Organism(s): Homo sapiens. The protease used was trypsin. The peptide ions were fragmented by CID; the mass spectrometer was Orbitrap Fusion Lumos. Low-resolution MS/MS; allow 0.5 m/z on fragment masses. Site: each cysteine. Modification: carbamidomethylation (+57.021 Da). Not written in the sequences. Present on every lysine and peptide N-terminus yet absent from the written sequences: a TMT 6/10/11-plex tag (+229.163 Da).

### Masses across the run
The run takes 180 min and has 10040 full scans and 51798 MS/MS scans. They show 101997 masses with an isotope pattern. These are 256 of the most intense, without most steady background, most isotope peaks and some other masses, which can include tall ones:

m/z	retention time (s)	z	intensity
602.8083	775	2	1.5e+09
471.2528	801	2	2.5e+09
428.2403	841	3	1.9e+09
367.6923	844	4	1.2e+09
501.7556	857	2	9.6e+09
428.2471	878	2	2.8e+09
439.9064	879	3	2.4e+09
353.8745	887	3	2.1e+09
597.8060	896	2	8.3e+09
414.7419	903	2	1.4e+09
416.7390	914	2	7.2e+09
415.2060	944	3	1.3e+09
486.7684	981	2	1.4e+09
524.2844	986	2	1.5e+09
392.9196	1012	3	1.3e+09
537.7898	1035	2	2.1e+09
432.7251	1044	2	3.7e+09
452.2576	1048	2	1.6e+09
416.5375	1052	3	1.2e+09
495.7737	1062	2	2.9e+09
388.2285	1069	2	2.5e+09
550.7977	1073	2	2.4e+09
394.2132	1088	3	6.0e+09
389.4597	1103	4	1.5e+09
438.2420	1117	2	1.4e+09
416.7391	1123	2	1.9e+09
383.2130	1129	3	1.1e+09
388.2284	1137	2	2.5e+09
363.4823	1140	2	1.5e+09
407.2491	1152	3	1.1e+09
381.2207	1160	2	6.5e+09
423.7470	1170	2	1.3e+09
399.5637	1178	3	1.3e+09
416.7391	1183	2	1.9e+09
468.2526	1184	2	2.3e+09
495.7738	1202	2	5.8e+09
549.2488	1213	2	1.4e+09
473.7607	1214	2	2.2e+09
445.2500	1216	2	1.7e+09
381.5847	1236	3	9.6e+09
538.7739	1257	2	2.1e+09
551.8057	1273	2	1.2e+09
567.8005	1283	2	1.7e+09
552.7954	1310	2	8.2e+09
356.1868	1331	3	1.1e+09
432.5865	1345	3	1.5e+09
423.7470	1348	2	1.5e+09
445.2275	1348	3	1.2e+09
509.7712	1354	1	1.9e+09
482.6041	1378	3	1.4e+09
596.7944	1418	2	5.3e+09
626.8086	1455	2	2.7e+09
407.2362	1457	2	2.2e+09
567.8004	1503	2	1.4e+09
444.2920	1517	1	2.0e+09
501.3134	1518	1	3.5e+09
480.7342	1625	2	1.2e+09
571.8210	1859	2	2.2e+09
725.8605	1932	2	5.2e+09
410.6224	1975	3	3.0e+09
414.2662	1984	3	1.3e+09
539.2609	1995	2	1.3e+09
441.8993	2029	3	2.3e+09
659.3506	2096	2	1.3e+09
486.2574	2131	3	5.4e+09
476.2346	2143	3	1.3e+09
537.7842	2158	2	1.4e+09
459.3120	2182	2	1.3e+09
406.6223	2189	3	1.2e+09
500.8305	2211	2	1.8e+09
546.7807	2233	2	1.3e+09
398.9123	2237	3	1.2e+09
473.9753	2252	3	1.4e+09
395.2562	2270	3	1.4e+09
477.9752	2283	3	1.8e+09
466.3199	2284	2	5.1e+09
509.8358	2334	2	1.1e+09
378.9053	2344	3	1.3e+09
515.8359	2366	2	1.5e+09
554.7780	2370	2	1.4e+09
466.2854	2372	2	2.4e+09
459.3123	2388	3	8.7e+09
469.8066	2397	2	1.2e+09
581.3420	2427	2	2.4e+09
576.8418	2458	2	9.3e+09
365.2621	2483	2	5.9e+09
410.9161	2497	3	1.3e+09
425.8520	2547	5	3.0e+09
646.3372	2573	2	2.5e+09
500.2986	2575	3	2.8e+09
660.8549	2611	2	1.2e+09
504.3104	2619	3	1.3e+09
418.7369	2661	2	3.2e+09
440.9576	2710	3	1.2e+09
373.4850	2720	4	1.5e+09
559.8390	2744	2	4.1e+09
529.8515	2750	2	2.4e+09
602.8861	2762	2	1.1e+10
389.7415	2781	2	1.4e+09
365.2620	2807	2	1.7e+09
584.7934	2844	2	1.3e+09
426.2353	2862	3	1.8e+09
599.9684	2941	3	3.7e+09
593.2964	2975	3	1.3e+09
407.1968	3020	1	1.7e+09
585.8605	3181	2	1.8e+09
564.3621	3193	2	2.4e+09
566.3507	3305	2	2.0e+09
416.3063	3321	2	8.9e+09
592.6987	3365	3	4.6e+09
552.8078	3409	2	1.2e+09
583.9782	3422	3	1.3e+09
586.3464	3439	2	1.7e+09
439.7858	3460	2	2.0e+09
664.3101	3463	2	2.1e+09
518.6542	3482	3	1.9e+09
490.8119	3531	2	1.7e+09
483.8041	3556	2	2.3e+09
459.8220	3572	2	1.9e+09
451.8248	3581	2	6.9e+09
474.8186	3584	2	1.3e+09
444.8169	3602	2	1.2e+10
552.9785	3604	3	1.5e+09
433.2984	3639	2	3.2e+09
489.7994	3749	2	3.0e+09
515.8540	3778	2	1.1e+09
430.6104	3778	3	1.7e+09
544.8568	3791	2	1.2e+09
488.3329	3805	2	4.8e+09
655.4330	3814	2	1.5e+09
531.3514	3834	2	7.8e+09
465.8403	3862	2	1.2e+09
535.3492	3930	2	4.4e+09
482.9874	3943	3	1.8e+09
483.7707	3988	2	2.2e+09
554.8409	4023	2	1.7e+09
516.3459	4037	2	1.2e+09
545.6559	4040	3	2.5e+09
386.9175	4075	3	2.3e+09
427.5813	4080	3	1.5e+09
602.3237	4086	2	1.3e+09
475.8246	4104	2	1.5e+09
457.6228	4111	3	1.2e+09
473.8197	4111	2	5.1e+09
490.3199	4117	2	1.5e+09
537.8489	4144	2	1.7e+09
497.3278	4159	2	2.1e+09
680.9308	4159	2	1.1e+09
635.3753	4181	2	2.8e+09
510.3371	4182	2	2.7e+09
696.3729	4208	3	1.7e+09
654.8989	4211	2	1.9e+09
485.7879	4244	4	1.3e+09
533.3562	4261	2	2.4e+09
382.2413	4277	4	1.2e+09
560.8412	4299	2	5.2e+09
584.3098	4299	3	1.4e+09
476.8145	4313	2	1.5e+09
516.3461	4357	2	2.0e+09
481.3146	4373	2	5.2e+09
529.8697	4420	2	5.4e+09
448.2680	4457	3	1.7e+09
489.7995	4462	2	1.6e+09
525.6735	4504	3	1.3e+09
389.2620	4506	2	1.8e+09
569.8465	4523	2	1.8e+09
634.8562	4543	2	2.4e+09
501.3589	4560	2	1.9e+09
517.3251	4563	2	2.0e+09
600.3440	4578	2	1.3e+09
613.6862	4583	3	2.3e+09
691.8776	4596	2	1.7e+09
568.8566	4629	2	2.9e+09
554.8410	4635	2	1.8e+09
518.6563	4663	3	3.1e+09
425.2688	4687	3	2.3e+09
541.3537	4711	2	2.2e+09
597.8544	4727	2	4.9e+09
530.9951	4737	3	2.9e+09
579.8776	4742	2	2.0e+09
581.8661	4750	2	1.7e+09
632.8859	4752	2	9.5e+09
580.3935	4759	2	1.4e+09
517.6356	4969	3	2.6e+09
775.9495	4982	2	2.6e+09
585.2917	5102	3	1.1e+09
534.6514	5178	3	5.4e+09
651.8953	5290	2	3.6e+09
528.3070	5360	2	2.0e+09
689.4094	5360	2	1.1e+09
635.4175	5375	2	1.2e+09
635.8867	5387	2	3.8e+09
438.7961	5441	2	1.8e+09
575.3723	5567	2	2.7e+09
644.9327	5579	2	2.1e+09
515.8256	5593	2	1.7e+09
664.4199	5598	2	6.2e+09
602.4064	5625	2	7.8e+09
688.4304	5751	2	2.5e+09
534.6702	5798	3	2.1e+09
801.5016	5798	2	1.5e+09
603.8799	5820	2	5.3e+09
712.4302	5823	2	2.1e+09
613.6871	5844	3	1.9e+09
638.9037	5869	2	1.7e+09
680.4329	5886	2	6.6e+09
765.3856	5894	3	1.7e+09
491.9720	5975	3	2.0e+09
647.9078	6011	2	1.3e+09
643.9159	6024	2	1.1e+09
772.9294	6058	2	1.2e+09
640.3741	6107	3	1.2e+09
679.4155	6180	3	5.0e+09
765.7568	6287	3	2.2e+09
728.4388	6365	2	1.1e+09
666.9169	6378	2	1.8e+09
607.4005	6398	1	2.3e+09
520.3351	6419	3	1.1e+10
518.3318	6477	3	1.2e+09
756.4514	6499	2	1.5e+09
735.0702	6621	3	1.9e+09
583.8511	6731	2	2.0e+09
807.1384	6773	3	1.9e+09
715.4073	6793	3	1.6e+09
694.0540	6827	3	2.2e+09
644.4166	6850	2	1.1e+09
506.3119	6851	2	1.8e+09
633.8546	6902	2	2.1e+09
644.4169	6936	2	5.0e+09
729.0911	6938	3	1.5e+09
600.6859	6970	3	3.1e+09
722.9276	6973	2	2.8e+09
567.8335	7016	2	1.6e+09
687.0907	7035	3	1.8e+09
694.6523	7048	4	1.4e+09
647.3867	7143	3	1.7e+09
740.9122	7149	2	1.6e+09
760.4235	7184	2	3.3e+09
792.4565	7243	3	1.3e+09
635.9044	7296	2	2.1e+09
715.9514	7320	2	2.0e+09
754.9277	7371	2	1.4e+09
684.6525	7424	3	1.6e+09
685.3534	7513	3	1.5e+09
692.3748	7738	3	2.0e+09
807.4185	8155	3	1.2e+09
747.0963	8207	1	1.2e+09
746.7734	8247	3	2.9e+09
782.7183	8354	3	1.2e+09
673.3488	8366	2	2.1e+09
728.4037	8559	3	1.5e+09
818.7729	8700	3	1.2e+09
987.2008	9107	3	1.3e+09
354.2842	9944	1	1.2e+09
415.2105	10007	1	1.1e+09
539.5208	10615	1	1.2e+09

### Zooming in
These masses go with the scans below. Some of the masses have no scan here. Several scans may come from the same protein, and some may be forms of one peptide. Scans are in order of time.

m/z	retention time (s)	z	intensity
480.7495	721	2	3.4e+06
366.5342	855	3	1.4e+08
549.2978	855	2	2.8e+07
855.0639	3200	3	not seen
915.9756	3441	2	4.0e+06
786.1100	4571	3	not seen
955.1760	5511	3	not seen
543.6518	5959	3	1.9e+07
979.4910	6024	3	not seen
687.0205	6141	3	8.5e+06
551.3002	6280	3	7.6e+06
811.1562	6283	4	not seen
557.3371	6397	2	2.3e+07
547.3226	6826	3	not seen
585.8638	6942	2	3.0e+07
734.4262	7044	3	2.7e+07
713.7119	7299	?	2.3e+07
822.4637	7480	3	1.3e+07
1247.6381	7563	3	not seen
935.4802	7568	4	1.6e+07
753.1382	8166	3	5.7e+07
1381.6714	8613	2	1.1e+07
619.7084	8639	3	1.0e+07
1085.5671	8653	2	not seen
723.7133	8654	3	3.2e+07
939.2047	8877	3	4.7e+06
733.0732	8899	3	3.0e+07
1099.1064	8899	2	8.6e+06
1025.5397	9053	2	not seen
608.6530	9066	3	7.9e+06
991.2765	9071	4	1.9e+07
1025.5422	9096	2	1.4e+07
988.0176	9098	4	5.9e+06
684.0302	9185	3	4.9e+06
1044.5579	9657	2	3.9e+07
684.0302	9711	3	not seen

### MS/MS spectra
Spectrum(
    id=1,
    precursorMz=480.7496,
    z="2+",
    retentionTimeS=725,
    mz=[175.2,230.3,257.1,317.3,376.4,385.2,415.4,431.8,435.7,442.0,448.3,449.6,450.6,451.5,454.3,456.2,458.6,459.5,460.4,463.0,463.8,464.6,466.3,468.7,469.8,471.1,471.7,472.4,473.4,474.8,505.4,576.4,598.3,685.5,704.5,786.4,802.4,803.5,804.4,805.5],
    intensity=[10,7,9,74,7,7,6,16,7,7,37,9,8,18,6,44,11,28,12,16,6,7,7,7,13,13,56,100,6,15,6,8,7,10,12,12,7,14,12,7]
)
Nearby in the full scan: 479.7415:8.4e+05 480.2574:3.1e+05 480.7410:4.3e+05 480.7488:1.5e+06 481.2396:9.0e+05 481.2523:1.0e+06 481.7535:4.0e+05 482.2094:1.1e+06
Plausible peptides: unassigned

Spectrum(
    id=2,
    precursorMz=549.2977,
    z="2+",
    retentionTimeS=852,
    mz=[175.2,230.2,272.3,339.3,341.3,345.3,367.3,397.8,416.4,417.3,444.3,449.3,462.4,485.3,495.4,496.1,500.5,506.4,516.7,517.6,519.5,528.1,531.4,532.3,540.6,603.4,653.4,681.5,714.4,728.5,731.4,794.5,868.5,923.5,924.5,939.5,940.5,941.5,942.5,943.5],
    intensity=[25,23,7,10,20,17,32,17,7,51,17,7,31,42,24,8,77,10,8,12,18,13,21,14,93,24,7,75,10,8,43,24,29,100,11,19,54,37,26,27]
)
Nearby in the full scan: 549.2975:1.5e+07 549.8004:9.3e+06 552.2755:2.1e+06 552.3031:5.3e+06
Plausible peptides:
  HQGELER (confidence 0.95)
Protein: a variant or close relative of Myosin-10 (MYH10, P35580)
Ion assignments:
y1 175.2
a1 339.3
b4²⁺ 341.3
b1 367.3
b5²⁺ 397.8
y3 417.3
b6²⁺ 462.4
b2 495.4
precursor-H2O²⁺ 540.6
y5 603.4
a4 653.4
b4 681.5
y6-NH3 714.4
y6 731.4
b5 794.5
b6 923.5
b6 iso1 924.5

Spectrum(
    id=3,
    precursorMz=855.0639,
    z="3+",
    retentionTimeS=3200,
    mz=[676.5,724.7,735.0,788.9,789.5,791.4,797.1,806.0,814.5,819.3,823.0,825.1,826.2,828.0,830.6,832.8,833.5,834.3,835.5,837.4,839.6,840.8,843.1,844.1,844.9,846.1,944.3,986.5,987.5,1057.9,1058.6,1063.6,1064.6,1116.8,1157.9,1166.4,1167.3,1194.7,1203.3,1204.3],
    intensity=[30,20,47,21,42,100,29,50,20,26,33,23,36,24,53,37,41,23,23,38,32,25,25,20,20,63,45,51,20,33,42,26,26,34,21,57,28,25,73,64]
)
Plausible peptides:
  TSEEMGAGAPMREPGSPAESEGR as its M+1 isotope (confidence 0.99)
Protein: Signal peptide peptidase-like 2B (SPPL2B, Q8TCT7)
Ion assignments:
b4 676.5
b12²⁺ 724.7
b13²⁺ 788.9
y16²⁺ or y8-H2O 814.5
b14²⁺ 837.4
y19²⁺ 944.3
y10 986.5
y10 iso1 987.5
b9 1063.6
y22²⁺ 1116.8
b21²⁺ 1166.4
b22²⁺ 1194.7

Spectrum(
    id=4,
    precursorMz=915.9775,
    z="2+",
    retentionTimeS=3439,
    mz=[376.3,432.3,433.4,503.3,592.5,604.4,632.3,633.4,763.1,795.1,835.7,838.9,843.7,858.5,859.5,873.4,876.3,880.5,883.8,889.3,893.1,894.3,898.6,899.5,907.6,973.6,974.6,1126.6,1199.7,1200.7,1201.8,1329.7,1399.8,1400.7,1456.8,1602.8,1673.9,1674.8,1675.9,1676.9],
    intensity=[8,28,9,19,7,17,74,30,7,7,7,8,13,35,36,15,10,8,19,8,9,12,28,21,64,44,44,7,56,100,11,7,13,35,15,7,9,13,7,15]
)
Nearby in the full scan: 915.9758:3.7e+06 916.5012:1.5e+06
Plausible peptides:
  SDAEPEPGNLSEK (confidence 0.99)
Protein: Signal-induced proliferation-associated protein 1 (SIPA1, Q96FS4)
Ion assignments:
y1 376.3
b2 432.3
b2 iso1 433.4
b3 503.3
y3 592.5
a4 604.4
b4 632.3
b4 iso1 633.4
b6 858.5
y7 973.6
b9 1126.6
y9 1199.7
y11 1399.8

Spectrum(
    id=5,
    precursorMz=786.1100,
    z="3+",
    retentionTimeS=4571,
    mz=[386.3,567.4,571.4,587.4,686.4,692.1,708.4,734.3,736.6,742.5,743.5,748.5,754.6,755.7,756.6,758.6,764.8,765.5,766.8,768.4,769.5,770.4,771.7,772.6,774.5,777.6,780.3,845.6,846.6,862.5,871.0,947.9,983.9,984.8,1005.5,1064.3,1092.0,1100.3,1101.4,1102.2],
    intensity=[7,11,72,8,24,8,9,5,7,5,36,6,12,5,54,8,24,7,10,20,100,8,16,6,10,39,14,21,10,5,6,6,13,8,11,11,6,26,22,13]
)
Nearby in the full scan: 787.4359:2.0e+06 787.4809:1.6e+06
Plausible peptides:
  CTASVNYKEPTLASK (confidence 0.90)
Protein: Shugoshin 1 (SGO1, Q5FBB7)
Ion assignments:
b8²⁺ 692.1
b9²⁺ 756.6
precursor-H2O³⁺ 780.3
y6 or y11-H2O²⁺ 845.6
b6 862.5
b13²⁺ 947.9
y14²⁺ 983.9

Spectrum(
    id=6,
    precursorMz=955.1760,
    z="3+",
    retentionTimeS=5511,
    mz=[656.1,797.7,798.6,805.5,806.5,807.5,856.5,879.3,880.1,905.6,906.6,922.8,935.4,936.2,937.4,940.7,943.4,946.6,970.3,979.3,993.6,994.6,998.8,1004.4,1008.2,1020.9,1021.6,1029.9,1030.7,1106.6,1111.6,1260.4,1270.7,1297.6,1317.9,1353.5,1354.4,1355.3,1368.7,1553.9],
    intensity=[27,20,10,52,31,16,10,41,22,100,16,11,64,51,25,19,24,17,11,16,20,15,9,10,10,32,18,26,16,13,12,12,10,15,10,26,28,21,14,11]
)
Plausible peptides:
  DTCYSPKPSVYLSTPSSASK as its M+1 isotope (confidence 0.90)
Protein: CD2-associated protein (CD2AP, Q9Y5K6)
Ion assignments:
b7²⁺ 656.1
b10²⁺ 797.7
y6 805.5
y6 iso1 806.5
b5 856.5
b11²⁺ 879.3
b12²⁺ or b6-H2O 935.4
b13-H2O²⁺ 970.3
b13²⁺ 979.3
y8 993.6
y8 iso1 994.6
y15²⁺ 1004.4
b14-H2O²⁺ 1020.9
b14²⁺ 1029.9
y9 1106.6
y11 1368.7

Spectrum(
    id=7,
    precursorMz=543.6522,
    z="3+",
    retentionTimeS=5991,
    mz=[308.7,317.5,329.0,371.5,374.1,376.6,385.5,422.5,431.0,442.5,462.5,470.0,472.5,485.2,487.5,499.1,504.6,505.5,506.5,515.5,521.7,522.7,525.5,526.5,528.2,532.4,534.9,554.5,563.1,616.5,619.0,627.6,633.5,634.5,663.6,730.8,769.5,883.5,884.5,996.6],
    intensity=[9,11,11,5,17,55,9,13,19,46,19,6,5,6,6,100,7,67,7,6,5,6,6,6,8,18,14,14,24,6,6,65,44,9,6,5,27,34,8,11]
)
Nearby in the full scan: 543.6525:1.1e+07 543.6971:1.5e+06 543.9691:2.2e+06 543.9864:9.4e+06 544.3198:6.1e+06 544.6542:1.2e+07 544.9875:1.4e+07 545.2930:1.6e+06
Plausible peptides:
  TMPPINLQEK (confidence 0.99)
Protein: Enhancer of mRNA-decapping protein 4 (EDC4, Q6P2E9)
Ion assignments:
y3²⁺ 317.5
b4²⁺ 329.0
y4²⁺ 374.1
b5-H2O²⁺ or y1 376.6
b5²⁺ 385.5
y5²⁺ 431.0
b6²⁺ 442.5
b7²⁺ 499.1
y2 505.5
y2 iso1 506.5
b8²⁺ 563.1
y3-NH3 616.5
b9²⁺ 627.6
y3 633.5
y3 iso1 634.5
b5 769.5
b6 883.5
b6 iso1 884.5
b7 996.6

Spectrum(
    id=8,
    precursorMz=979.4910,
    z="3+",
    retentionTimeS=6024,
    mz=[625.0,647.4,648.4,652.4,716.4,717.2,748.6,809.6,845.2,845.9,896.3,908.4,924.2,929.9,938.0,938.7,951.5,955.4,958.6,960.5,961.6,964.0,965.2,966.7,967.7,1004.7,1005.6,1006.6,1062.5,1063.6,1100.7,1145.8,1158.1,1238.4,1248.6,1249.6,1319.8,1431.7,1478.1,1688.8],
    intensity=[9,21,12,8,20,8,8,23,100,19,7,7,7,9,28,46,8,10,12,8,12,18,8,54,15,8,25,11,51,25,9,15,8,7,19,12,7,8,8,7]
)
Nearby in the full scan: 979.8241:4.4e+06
Plausible peptides:
  KGGPGSECAEWAWGPCTPSSK (confidence 0.90)
Protein: Midkine (MDK, P21741)
Ion assignments:
y9²⁺ 625.0
y4 647.4
b10²⁺ 716.4
y5 748.6
b11²⁺ 809.6
b12²⁺ 845.2
y6 908.4
b13²⁺ 938.0
b14²⁺ 966.7
y7 1005.6
y7 iso1 1006.6
y8 1062.5
y8 iso1 1063.6
b17²⁺ 1145.8
y9 1248.6
y9 iso1 1249.6
y10 1319.8
b10 1431.7
b12 1688.8

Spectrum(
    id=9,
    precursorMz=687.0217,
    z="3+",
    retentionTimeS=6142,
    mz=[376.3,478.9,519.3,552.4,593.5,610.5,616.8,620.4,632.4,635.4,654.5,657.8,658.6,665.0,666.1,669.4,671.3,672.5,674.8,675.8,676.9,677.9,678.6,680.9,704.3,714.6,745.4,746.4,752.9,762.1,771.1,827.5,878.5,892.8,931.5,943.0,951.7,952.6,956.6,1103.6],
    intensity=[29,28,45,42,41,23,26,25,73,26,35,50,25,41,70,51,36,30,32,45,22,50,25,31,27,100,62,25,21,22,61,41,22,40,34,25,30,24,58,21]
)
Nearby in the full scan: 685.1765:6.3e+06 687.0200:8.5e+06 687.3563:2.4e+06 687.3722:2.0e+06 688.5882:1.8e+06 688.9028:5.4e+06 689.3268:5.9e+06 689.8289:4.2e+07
Plausible peptides:
  QINELEN(deam)GGEILNETR (confidence 0.85)
Protein: Glutamyl-tRNA(Gln) amidotransferase subunit B, mitochondrial (GATB, O75879)
Ion assignments:
b6²⁺ 478.9
y4 519.3
y10²⁺ 552.4
b9²⁺ 593.5
y11²⁺ 616.8
y5 632.4
b10²⁺ 657.8
b11²⁺ 714.6
y6 745.4
y6 iso1 746.4
b12-H2O²⁺ 762.1
b12²⁺ 771.1
b5 827.5
b14²⁺ 892.8
y8 931.5
b15²⁺ 943.0
b6 956.6
y10 1103.6

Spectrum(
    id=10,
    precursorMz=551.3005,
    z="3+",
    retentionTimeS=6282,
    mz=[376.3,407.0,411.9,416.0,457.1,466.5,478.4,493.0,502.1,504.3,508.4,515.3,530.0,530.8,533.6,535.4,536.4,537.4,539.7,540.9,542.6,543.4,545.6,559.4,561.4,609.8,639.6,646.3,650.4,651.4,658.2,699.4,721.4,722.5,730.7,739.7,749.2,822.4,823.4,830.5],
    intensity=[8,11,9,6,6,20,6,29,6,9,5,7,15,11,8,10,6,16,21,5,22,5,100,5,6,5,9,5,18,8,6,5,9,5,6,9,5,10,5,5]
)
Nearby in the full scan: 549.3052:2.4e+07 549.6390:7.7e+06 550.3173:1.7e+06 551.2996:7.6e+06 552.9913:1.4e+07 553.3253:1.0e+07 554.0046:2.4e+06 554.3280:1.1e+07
Plausible peptides:
  LLSSSLTADCSLR (confidence 0.90)
Protein: N-alpha-acetyltransferase 30 (NAA30, Q147X3)
Ion assignments:
b6-H2O²⁺ 407.0
y7²⁺ 411.9
b6²⁺ 416.0
b7²⁺ 466.5
b8-H2O²⁺ 493.0
y4 535.4
precursor-H2O³⁺ 545.6
b9²⁺ 559.4
b10²⁺ 639.6
y5 650.4
y5 iso1 651.4
y6 721.4
y6 iso1 722.5
b12²⁺ 739.7
y7 822.4
y7 iso1 823.4
b6 830.5

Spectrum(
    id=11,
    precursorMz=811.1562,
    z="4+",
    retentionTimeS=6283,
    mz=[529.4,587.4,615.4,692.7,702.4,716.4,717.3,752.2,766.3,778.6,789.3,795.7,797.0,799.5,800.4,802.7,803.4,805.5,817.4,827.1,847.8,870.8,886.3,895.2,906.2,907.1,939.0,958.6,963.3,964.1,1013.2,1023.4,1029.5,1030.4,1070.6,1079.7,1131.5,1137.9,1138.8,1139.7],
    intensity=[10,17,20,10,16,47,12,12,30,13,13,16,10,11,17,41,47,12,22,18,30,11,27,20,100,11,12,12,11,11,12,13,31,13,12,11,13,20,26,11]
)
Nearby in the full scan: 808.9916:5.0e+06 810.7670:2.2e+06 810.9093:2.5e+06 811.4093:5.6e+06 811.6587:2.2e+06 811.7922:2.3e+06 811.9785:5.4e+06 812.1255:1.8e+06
Plausible peptides:
  ELDDDERDVDASPTAGLQEAATLAPTRR (confidence 0.99)
Protein: Piezo-type mechanosensitive ion channel component 1 (PIEZO1, Q92508)
Ion assignments:
y4 529.4
b3 587.4
b4 702.4
b10²⁺ 716.4
y22³⁺ 766.3
y15²⁺ 778.6
b12²⁺ 795.7
b5 817.4
y16²⁺ 827.1
y24³⁺ 847.8
y17²⁺ 870.8
y18²⁺ 906.2
b16²⁺ 958.6
y20²⁺ 1013.2

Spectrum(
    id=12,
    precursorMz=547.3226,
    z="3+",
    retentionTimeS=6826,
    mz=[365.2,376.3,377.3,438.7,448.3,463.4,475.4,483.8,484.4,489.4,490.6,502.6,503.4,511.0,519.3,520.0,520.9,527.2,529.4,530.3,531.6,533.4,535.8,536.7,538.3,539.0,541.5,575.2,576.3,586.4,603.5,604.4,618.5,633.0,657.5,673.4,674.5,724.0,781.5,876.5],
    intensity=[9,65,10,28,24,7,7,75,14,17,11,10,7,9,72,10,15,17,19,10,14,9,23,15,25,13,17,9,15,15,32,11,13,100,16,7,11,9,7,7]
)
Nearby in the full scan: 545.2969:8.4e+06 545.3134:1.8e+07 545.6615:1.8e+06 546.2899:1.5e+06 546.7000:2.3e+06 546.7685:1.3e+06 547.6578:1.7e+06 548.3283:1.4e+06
Plausible peptides:
  GFALYNAANLK (confidence 0.99)
Protein: Piezo-type mechanosensitive ion channel component 1 (PIEZO1, Q92508)
Ion assignments:
y1 376.3
y1 iso1 377.3
b6²⁺ 448.3
b7²⁺ 483.8
y2 489.4
b8²⁺ 519.3
precursor-H2O³⁺ 541.5
b9²⁺ 576.3
y3-NH3 586.4
y3 603.5
y3 iso1 604.4
b4 618.5
b10²⁺ 633.0
y4-NH3 657.5
y4 674.5
b5 781.5

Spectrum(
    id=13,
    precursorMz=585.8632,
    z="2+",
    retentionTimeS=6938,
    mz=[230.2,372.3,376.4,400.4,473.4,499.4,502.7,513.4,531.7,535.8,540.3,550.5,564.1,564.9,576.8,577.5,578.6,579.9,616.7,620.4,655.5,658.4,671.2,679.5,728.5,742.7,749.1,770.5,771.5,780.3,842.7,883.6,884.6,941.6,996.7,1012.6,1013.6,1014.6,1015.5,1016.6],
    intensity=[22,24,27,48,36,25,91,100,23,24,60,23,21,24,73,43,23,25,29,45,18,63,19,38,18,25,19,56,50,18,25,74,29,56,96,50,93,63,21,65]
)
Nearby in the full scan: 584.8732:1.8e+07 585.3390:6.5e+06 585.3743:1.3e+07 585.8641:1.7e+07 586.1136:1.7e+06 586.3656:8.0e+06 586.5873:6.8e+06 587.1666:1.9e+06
Plausible peptides:
  GILPCLLR (confidence 0.99)
Protein: Growth factor receptor-bound protein 7 (GRB7, Q14451)
Ion assignments:
a2 372.3
b2 400.4
b3 513.4
precursor-H2O²⁺ 576.8
y5 658.4
b5 770.5
y6 771.5
b6 883.6
y7 884.6
b7 996.7

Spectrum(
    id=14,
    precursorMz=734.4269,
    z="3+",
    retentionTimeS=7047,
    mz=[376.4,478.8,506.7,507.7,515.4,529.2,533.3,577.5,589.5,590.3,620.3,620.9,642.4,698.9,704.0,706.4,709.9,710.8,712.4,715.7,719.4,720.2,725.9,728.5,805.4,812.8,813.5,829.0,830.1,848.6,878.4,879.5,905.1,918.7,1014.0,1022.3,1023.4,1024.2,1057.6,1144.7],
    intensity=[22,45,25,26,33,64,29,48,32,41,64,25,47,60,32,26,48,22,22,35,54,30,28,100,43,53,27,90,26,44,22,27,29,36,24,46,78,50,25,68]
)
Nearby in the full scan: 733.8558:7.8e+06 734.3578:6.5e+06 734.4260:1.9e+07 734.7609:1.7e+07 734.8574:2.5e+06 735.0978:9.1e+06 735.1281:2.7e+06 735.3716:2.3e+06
Plausible peptides:
  GKSPQTPELVEALAFR (confidence 0.99)
Protein: Constitutive coactivator of PPAR-gamma-like protein 1 (FAM120A, Q9NZB2)
Ion assignments:
y3-NH3 376.4
y5 577.5
b8²⁺ 642.4
b9²⁺ 698.9
y6 706.4
precursor-H2O³⁺ 728.5
y7 805.4
b12²⁺ 848.6
b13²⁺ 905.1
y8 918.7
b15²⁺ 1014.0
b6 1057.6
y10 1144.7

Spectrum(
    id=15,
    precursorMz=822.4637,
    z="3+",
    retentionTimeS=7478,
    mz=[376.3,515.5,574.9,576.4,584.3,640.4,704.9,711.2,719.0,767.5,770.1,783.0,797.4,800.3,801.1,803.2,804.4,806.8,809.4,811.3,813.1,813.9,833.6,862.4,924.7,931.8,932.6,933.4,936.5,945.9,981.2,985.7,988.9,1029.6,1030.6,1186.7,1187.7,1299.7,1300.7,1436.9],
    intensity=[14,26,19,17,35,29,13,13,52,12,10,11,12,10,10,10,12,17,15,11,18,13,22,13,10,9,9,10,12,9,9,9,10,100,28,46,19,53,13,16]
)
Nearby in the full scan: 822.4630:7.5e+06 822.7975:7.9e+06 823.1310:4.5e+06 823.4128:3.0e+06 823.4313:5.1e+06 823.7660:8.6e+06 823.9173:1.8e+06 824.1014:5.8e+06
Plausible peptides:
  LQLPENFDIHPVGSLAEK (confidence 0.99)
Protein: Ankyrin repeat and SOCS box protein 6 (ASB6, Q9NWX5)
Ion assignments:
y1 376.3
y8²⁺ 515.5
y9-H2O²⁺ 574.9
y3 576.4
y9²⁺ or b3 584.3
y10²⁺ 640.4
b10²⁺ 719.0
b11²⁺ 767.5
y6 833.6
b6 924.7
y7 932.6
b15-H2O²⁺ 936.5
b15²⁺ 945.9
b16²⁺ 981.2
y8 1029.6
y8 iso1 1030.6
b8 1186.7
b8 iso1 1187.7
b9 1299.7
b9 iso1 1300.7
b10 1436.9

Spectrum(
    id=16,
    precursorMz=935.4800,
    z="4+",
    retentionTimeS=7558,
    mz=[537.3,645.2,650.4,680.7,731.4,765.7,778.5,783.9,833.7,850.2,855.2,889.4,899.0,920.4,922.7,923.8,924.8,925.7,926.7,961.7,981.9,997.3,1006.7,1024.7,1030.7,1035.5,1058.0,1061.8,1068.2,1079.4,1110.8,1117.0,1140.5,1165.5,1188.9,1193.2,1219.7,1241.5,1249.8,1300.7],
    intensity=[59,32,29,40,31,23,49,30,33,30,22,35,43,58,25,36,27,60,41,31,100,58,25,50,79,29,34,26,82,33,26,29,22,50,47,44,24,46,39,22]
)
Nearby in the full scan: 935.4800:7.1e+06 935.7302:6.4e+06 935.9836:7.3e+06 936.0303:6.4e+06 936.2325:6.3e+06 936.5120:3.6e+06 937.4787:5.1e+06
Plausible peptides:
  TKEEMIVATSQTSQYGGDLTNTFGAIQYAR (confidence 0.90)
Protein: Integrin alpha-2 (ITGA2, P17301)
Ion assignments:
y4 537.3
y5 650.4
b9²⁺ 731.4
y7 778.5
y8 925.7
y8 iso1 926.7
y18²⁺ 981.9
b14²⁺ 997.3
y10 1140.5
b18²⁺ 1193.2
y11 1241.5
b19²⁺ 1249.8
b20²⁺ 1300.7

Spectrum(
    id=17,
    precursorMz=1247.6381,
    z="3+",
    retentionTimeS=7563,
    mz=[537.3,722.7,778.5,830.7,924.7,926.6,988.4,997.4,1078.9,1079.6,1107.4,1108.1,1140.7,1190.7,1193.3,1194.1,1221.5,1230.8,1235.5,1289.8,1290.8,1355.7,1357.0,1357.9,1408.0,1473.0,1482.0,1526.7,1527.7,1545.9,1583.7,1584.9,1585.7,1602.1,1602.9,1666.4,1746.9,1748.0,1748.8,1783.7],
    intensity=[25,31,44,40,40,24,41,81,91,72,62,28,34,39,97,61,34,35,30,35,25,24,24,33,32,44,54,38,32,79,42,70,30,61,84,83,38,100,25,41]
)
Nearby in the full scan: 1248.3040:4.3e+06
Plausible peptides:
  TKEEMIVATSQ(deam)TSQYGGDLTNTFGAIQYAR as its M+1 isotope (confidence 0.30)
  TKEEMIVATSQTSQYGGDLTN(deam)TFGAIQYAR as its M+1 isotope (confidence 0.25)
  TKEEMIVATSQTSQ(deam)YGGDLTNTFGAIQYAR as its M+1 isotope (confidence 0.25)
  TKEEMIVATSQTSQYGGDLTNTFGAIQYAR as its M+2 isotope (confidence 0.05)
Protein: Integrin alpha-2 (ITGA2, P17301)
Ion assignments, assuming the first:
y4 537.3
y7 778.5
b15²⁺ 1078.9
b16²⁺ 1107.4
y10 1140.7
b6 or y22²⁺ 1190.7
b7 1289.8
b7 iso1 1290.8
b21²⁺ 1357.9
b22²⁺ 1408.0
b23²⁺ 1482.0
y14 or y28²⁺ 1526.7
b25²⁺ 1545.9
y15 1583.7
b26²⁺ 1602.1
b27²⁺ 1666.4
y16 1746.9
b28²⁺ 1748.0
b29²⁺ 1783.7

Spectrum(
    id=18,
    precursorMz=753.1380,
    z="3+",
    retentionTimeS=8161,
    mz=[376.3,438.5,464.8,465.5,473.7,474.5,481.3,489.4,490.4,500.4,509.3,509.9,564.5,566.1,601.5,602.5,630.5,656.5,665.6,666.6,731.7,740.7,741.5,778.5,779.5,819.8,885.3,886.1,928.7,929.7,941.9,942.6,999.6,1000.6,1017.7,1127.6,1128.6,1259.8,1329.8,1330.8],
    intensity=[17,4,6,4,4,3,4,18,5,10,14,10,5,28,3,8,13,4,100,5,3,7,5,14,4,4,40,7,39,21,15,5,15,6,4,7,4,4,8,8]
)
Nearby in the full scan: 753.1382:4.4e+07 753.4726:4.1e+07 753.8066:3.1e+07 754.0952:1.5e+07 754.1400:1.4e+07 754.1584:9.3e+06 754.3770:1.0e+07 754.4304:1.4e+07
Plausible peptides:
  QPPLLPAALQAPTQILK (confidence 0.99)
Protein: Leucine-rich repeat and WD repeat-containing protein 1 (LRWD1, Q9UFC0)
Ion assignments:
y1 376.3
y6²⁺ 464.8
y2 489.4
y2 iso1 490.4
b8-H2O²⁺ or y7²⁺ 500.4
b8²⁺ 509.3
y8²⁺ 564.5
b9²⁺ 566.1
y3 602.5
b11²⁺ 665.6
y12²⁺ 740.7
b5 778.5
b5 iso1 779.5
b15²⁺ 885.3
y6 928.7
y6 iso1 929.7
b16²⁺ or y16-H2O²⁺ 941.9
y7 999.6
b8 1017.7
y8 1127.6
y8 iso1 1128.6
b11 1329.8
b11 iso1 1330.8

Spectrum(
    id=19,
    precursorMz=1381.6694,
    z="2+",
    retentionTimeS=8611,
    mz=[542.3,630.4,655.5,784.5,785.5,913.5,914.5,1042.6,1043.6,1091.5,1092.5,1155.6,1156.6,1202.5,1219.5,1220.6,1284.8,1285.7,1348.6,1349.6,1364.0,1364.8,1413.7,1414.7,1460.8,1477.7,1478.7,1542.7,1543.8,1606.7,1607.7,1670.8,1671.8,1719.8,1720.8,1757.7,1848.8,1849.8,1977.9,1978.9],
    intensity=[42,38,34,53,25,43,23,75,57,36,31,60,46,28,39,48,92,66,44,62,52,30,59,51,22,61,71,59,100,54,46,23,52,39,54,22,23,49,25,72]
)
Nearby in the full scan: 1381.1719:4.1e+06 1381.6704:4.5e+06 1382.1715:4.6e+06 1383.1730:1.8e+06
Plausible peptides:
  IAQLEEELEEEQSNMELLNDR as its M+1 isotope (confidence 0.98)
Protein: Myosin-10 (MYH10, P35580)
Ion assignments:
b3 542.3
y5 630.4
b4 655.5
b5 784.5
b5 iso1 785.5
b6 913.5
b6 iso1 914.5
b7 1042.6
b7 iso1 1043.6
y9 1091.5
y9 iso1 1092.5
b8 1155.6
b8 iso1 1156.6
y10-NH3 1202.5
y10 1219.5
b9 1284.8
b9 iso1 1285.7
y11 1348.6
b10 1413.7
b10 iso1 1414.7
y12-NH3 1460.8
y12 1477.7
b11 1542.7
y13 1606.7
y13 iso1 1607.7
b12 1670.8
y14 1719.8
b13 1757.7
y15 1848.8
y16 1977.9

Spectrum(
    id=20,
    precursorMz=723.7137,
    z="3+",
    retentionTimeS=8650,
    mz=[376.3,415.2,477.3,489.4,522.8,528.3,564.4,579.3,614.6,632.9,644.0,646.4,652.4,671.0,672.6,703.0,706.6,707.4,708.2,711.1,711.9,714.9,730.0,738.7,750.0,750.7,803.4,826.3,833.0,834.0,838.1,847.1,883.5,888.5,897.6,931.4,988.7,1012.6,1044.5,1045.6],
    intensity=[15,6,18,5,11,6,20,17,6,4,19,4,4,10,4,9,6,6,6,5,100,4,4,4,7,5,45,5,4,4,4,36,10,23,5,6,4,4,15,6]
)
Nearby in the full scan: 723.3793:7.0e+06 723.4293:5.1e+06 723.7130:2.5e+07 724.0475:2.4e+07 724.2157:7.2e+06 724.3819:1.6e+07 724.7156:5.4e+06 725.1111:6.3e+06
Plausible peptides:
  WMSPEAILEGDFSTK (confidence 0.99)
Protein: Inactive tyrosine-protein kinase 7 (PTK7, Q13308)
Ion assignments:
y1 376.3
y2 477.3
b7²⁺ 522.8
y3 564.4
b8²⁺ 579.3
b9²⁺ 644.0
b10²⁺ 672.6
b11²⁺ 730.0
b12²⁺ 803.4
y5 826.3
b13²⁺ 847.1
y6 883.5
b14-H2O²⁺ 888.5
b14²⁺ 897.6
b6 931.4
y7 1012.6
b7 1044.5
b7 iso1 1045.6

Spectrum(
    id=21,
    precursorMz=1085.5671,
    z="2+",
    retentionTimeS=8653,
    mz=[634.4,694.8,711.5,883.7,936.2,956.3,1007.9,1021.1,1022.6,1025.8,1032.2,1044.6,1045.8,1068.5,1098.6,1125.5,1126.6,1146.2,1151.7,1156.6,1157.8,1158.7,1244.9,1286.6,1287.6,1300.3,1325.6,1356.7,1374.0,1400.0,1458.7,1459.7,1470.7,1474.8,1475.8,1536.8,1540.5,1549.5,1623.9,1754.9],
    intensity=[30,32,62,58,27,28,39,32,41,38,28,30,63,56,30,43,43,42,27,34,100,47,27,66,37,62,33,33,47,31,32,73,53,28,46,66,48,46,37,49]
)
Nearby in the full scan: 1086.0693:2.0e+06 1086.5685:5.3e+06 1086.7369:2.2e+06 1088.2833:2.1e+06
Plausible peptides:
  WMSPEAILEGDFSTK as its M+1 isotope (confidence 0.70)
Protein: Inactive tyrosine-protein kinase 7 (PTK7, Q13308), if the peptide is right
Ion assignments:
b3 634.4
y4 711.5
y6 883.7
b7 1044.6
y8 1125.5
b8 1157.8
b8 iso1 1158.7
b9 1286.6
b9 iso1 1287.6
b11 1458.7

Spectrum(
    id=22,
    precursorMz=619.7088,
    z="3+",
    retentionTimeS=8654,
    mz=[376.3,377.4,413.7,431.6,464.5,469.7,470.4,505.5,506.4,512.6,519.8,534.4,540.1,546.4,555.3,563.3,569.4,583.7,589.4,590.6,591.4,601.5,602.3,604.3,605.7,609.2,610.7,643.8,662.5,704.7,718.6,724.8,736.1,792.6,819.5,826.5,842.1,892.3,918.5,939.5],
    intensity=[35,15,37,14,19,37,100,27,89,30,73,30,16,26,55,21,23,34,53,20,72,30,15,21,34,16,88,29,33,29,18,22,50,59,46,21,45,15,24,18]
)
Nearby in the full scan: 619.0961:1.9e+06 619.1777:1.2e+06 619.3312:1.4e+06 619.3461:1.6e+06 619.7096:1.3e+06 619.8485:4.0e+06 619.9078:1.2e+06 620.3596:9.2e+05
Plausible peptides:
  LIGQQGLVDGLFLVR (confidence 0.90)
Protein: Growth factor receptor-bound protein 7 (GRB7, Q14451)
Ion assignments:
b7²⁺ 470.4
b8²⁺ 519.8
y4 534.4
b10²⁺ 605.7
y11²⁺ 609.2
b11²⁺ 662.5
y6 704.7
b12²⁺ 736.1
b13²⁺ 792.6
y7 819.5
b6 826.5
b14²⁺ 842.1
y8 918.5
b7 939.5

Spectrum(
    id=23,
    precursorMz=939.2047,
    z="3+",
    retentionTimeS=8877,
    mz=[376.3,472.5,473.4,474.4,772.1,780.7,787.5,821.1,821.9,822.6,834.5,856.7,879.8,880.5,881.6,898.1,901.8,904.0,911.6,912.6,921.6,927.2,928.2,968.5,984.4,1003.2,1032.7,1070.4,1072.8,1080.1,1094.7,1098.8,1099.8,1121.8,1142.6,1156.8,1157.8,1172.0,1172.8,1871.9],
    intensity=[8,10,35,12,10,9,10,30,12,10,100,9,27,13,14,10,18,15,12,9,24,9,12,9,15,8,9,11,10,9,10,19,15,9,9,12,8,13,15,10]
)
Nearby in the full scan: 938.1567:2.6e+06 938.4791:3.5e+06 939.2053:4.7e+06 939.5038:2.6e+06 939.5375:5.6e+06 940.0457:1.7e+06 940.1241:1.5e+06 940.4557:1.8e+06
Plausible peptides:
  QLASLLEGTSDQSVVIPNLFPK as its M+1 isotope (confidence 0.85)
Protein: Piezo-type mechanosensitive ion channel component 1 (PIEZO1, Q92508)
Ion assignments:
y1 376.3
y2 473.4
y2 iso1 474.4
b13²⁺ 780.7
b14-H2O²⁺ 821.1
b15²⁺ 879.8
b16-H2O²⁺ 927.2
b17²⁺ or b7 984.4
b18-H2O²⁺ 1032.7
b9 1142.6
y8 1156.8
y8 iso1 1157.8
b20²⁺ 1172.0
y20²⁺ 1172.8

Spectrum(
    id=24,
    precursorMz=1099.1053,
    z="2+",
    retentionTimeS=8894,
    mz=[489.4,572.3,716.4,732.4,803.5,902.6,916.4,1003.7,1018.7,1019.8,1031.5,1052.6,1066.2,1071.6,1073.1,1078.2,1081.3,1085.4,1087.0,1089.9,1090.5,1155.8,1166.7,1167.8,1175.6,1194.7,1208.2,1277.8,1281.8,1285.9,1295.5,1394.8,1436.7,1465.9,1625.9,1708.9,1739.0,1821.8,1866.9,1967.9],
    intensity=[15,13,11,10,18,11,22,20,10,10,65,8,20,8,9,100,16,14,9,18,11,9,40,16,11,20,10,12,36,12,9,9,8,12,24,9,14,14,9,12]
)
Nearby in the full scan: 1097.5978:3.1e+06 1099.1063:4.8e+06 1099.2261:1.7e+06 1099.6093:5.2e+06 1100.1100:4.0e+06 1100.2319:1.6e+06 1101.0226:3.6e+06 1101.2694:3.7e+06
Plausible peptides:
  TGAICAIDYTWNLLK (confidence 0.99)
Protein: Tyrosine-protein phosphatase non-receptor type 12 (PTPN12, Q05209)
Ion assignments:
y2 489.4
b4 572.3
y4 716.4
b5 732.4
b6 803.5
y5 902.6
b7 916.4
y6 1003.7
b8 1031.5
y7 1166.7
y7 iso1 1167.8
b9 1194.7
y8 1281.8
y9 1394.8
y10 1465.9
y11 1625.9
b13 1708.9
y12 1739.0
b14 1821.8
y14 1866.9

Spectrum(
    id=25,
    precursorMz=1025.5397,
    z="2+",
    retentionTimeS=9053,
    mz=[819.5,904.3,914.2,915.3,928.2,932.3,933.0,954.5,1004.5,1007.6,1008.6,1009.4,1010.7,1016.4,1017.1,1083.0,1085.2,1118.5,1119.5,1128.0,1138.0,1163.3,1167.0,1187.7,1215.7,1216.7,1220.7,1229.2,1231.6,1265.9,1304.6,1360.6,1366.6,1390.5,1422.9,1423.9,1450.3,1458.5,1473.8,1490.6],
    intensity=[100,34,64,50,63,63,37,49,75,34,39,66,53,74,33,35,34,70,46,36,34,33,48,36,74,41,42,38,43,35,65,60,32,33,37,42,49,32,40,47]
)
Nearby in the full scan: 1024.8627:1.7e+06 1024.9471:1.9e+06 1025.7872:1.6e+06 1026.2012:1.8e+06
Plausible peptides:
  AFELELSWVGELTNGR (confidence 0.90)
Protein: Proteasome subunit alpha type-3 (PSMA3, P25788)
Ion assignments:
b5 819.5
b6 932.3
precursor-H2O²⁺ 1016.4
y10 1118.5
y10 iso1 1119.5
y11 1231.6
b9 1304.6
y12 1360.6
y13 1473.8
b11 1490.6

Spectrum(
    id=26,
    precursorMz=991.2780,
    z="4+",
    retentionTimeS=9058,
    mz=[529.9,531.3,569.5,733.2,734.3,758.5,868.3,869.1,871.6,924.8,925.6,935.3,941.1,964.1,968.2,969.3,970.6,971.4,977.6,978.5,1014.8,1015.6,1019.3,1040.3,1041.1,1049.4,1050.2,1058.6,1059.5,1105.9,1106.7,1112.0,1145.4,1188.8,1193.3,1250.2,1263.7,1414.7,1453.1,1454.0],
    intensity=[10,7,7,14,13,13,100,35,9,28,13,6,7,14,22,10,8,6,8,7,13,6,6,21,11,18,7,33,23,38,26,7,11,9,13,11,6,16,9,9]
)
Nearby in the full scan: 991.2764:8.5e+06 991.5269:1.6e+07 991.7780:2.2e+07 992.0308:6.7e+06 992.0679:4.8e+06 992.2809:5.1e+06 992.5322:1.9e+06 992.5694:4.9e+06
Plausible peptides:
  FMPEPNLPPLVLYDATSLPAGADPQQVINIDQIR (confidence 0.90)
Protein: Glutamyl-tRNA(Gln) amidotransferase subunit B, mitochondrial (GATB, O75879)
Ion assignments:
b7²⁺ 529.9
y4 531.3
b11²⁺ 733.2
y6 758.5
y16²⁺ 868.3
y7 871.6
y17²⁺ 924.8
b15²⁺ 964.1
y18²⁺ 968.2
y8 970.6
y8 iso1 971.4
b16²⁺ 1014.8
b7 1058.6
b7 iso1 1059.5
b18-H2O²⁺ 1105.9
y21²⁺ 1112.0
y22²⁺ 1193.3
y27²⁺ 1453.1

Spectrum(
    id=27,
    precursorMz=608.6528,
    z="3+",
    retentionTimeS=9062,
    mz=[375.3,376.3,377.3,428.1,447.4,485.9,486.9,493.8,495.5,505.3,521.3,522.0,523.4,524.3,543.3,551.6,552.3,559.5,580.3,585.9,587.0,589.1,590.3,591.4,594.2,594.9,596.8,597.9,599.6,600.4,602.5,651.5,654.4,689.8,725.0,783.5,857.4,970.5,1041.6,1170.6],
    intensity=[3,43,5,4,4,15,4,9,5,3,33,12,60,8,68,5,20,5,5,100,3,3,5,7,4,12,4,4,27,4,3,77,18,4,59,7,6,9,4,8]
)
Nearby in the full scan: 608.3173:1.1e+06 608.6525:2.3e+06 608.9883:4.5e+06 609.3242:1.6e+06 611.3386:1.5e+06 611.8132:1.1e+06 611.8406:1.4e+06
Plausible peptides:
  MDSFFLAEMFK (confidence 0.99)
Protein: ER degradation-enhancing alpha-mannosidase-like protein 3 (EDEM3, Q9BZQ6)
Ion assignments:
y1 376.3
y1 iso1 377.3
b6²⁺ 485.9
y2-H2O 505.3
b7²⁺ 521.3
y2 523.4
y2 iso1 524.3
b8²⁺ 585.9
b9²⁺ 651.5
y3 654.4
b10²⁺ 725.0
y4 783.5
b5 857.4
b6 970.5
b7 1041.6
b8 1170.6

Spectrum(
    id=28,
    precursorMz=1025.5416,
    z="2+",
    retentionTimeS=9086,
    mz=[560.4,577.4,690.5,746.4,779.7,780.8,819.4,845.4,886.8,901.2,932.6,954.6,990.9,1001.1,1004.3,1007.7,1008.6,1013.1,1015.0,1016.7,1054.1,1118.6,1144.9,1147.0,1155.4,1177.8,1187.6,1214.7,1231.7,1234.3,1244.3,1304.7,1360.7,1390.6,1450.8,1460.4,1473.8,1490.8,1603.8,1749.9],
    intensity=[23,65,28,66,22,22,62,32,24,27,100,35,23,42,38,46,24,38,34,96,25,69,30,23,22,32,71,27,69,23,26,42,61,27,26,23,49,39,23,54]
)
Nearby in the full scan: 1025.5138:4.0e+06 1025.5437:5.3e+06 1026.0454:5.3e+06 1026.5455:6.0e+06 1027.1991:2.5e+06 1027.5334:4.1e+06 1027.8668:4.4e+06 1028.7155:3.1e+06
Same precursor as scan 25. Shared peaks include that scan's b5, b6, b9, b11, y10, y11, y12 and y13.
Plausible peptides:
  AFELELSWVGELTNGR (confidence 0.99)
Protein: Proteasome subunit alpha type-3 (PSMA3, P25788)
Ion assignments:
y5 560.4
b3 577.4
b4 690.5
y7 746.4
b5 819.4
y8 845.4
b6 932.6
precursor-H2O²⁺ 1016.7
y10 1118.6
b8-H2O 1187.6
y11 1231.7
b9 1304.7
y12 1360.7
y13 1473.8
b11 1490.8
b12 1603.8
y15 1749.9

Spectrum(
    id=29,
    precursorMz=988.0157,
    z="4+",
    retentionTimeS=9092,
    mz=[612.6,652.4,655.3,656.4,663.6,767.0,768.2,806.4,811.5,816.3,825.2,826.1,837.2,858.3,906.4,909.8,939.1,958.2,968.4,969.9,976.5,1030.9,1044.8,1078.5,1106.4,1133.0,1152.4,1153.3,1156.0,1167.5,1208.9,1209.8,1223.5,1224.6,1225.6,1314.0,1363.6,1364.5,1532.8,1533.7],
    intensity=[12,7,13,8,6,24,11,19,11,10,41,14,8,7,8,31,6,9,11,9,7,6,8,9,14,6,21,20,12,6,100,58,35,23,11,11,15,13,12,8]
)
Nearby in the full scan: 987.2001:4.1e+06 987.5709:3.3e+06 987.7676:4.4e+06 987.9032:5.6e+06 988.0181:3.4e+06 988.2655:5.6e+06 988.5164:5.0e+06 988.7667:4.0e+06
Plausible peptides:
  ELAPQFHIPWSIPLEAEDIPIVPTTSGTMMELR as its M+1 isotope (confidence 0.60)
Protein: Inositol hexakisphosphate and diphosphoinositol-pentakisphosphate kinase 2 (PPIP5K2, O43314), if the peptide is right
Ion assignments:
y14²⁺ 767.0
b12²⁺ 825.2
y7 837.2
y8-H2O 906.4
b18²⁺ 1152.4
b19²⁺ 1208.9
y11 1223.5
y11 iso1 1224.6
b21²⁺ 1314.0
b22²⁺ 1363.6
y14 1532.8
y14 iso1 1533.7

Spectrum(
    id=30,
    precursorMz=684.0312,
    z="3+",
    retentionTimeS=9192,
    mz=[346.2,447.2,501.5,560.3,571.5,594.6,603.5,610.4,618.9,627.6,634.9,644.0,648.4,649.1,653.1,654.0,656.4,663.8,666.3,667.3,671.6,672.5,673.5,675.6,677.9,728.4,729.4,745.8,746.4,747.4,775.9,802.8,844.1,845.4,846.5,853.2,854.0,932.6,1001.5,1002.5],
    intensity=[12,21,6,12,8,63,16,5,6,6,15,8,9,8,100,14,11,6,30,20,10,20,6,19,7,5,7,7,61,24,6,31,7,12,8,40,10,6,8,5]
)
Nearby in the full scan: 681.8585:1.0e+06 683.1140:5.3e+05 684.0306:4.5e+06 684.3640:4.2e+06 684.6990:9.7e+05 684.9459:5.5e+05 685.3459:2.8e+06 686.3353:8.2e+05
Same neutral mass as scan 28, in a different charge state, but 2 min later. The peaks in common include that scan's b6, y7 and y8.
Plausible peptides:
  AFELELSWVGELTNGR (confidence 0.90)
Protein: Proteasome subunit alpha type-3 (PSMA3, P25788)
Ion assignments:
y3 346.2
y4 447.2
y5 or y10²⁺ 560.3
b8-H2O²⁺ 594.6
b8²⁺ 603.5
b9-H2O²⁺ 644.0
b9²⁺ 653.1
y7 746.4
y7 iso1 747.4
b12²⁺ 802.8
b13-H2O²⁺ 844.1
y8 845.4
y8 iso1 846.5
b13²⁺ 853.2
b6 932.6
b7-H2O 1001.5
b7-H2O iso1 1002.5

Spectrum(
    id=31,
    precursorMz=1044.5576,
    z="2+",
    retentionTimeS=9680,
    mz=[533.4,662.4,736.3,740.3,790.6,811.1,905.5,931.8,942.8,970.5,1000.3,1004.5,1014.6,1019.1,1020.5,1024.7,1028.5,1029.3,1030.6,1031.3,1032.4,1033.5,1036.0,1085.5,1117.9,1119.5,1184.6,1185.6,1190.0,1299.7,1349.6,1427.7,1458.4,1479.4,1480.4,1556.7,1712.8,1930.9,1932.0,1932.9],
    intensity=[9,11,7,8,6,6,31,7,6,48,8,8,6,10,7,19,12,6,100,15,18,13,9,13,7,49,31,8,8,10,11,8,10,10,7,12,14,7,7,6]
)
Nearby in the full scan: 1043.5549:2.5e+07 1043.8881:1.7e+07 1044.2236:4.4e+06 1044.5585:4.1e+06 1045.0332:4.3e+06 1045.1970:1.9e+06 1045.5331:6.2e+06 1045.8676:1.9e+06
Plausible peptides: no confident match

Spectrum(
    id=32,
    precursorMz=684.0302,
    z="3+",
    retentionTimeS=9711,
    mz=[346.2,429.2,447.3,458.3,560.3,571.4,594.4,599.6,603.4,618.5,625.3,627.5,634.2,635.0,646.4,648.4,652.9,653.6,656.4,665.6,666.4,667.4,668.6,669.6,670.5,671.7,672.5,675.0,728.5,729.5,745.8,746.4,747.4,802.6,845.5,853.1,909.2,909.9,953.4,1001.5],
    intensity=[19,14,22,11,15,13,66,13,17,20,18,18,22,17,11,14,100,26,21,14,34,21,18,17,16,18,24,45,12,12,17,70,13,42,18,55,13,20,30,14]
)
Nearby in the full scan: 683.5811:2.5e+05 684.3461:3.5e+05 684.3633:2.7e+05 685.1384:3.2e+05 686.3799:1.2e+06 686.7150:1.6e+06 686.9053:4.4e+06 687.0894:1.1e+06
Same neutral mass as scan 28, at another charge, but 10 min later. The peaks in common include scan 28's y5, y7 and y8.
Plausible peptides:
  AFELELSWVGELTNGR (confidence 0.90)
Protein: Proteasome subunit alpha type-3 (PSMA3, P25788)
Ion assignments:
y3 346.2
y4-H2O 429.2
y4 447.3
y5 560.3
b8-H2O²⁺ 594.4
b8²⁺ 603.4
b9²⁺ 652.9
y7-H2O or y13-H2O²⁺ 728.5
y7 746.4
y7 iso1 747.4
y8 845.5
b13²⁺ 853.1
b14²⁺ 909.9
b7-H2O 1001.5

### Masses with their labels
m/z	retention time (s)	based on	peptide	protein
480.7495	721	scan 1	no label	-
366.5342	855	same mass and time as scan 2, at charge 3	HQGELER	a variant or close relative of MYH10
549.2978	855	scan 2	HQGELER	a variant or close relative of MYH10
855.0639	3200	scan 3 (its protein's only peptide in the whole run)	TSEEMGAGAPMREPGSPAESEGR as its M+1 isotope	SPPL2B (rests on one peptide)
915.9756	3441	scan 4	SDAEPEPGNLSEK	SIPA1
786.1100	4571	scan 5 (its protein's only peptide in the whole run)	CTASVNYKEPTLASK	SGO1 (rests on one peptide)
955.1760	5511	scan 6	DTCYSPKPSVYLSTPSSASK as its M+1 isotope	CD2AP
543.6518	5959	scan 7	TMPPINLQEK	EDC4
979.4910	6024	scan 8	KGGPGSECAEWAWGPCTPSSK	MDK
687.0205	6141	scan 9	QINELEN(deam)GGEILNETR	GATB
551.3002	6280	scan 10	LLSSSLTADCSLR	NAA30
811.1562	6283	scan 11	ELDDDERDVDASPTAGLQEAATLAPTRR	PIEZO1
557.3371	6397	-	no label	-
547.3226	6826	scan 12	GFALYNAANLK	PIEZO1
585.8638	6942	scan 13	GILPCLLR	GRB7
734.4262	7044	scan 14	GKSPQTPELVEALAFR	FAM120A
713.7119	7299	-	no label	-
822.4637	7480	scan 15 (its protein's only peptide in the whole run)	LQLPENFDIHPVGSLAEK	ASB6 (rests on one peptide)
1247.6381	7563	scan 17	TKEEMIVATSQ(deam)TSQYGGDLTNTFGAIQYAR as its M+1 isotope (uncertain)	ITGA2
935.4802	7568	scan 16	TKEEMIVATSQTSQYGGDLTNTFGAIQYAR	ITGA2
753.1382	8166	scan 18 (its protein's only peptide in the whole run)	QPPLLPAALQAPTQILK	LRWD1 (rests on one peptide)
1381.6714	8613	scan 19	IAQLEEELEEEQSNMELLNDR as its M+1 isotope	MYH10
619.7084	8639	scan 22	LIGQQGLVDGLFLVR	GRB7
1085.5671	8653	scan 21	WMSPEAILEGDFSTK as its M+1 isotope (uncertain)	PTK7, if the peptide is right
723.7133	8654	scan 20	WMSPEAILEGDFSTK	PTK7
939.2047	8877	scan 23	QLASLLEGTSDQSVVIPNLFPK as its M+1 isotope	PIEZO1
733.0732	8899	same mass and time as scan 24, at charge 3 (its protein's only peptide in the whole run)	TGAICAIDYTWNLLK	PTPN12 (rests on one peptide)
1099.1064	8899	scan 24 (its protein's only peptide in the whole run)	TGAICAIDYTWNLLK	PTPN12 (rests on one peptide)
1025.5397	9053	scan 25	AFELELSWVGELTNGR	PSMA3
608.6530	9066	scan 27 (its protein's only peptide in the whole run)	MDSFFLAEMFK	EDEM3 (rests on one peptide)
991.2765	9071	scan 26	FMPEPNLPPLVLYDATSLPAGADPQQVINIDQIR	GATB
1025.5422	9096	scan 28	AFELELSWVGELTNGR	PSMA3
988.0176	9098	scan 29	ELAPQFHIPWSIPLEAEDIPIVPTTSGTMMELR as its M+1 isotope (uncertain)	PPIP5K2, if the peptide is right
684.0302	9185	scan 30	AFELELSWVGELTNGR	PSMA3
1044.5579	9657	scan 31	no label	-
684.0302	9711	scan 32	AFELELSWVGELTNGR	PSMA3

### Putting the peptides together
- Scans 2 and 19: 2 peptides of Myosin-10 (MYH10, P35580) or of its close relatives.
- Scans 9 and 26: 2 peptides of Glutamyl-tRNA(Gln) amidotransferase subunit B, mitochondrial (GATB, O75879). These scans cover residues 299-314 and 337-370 of its 557 residues.
- Scans 11, 12 and 23: 3 peptides of Piezo-type mechanosensitive ion channel component 1 (PIEZO1, Q92508). These scans cover residues 154-181, 1324-1334 and 2337-2358 of its 2521 residues.
- Scans 13 and 22: 2 peptides of Growth factor receptor-bound protein 7 (GRB7, Q14451). These scans cover residues 444-458 and 517-524 of its 532 residues.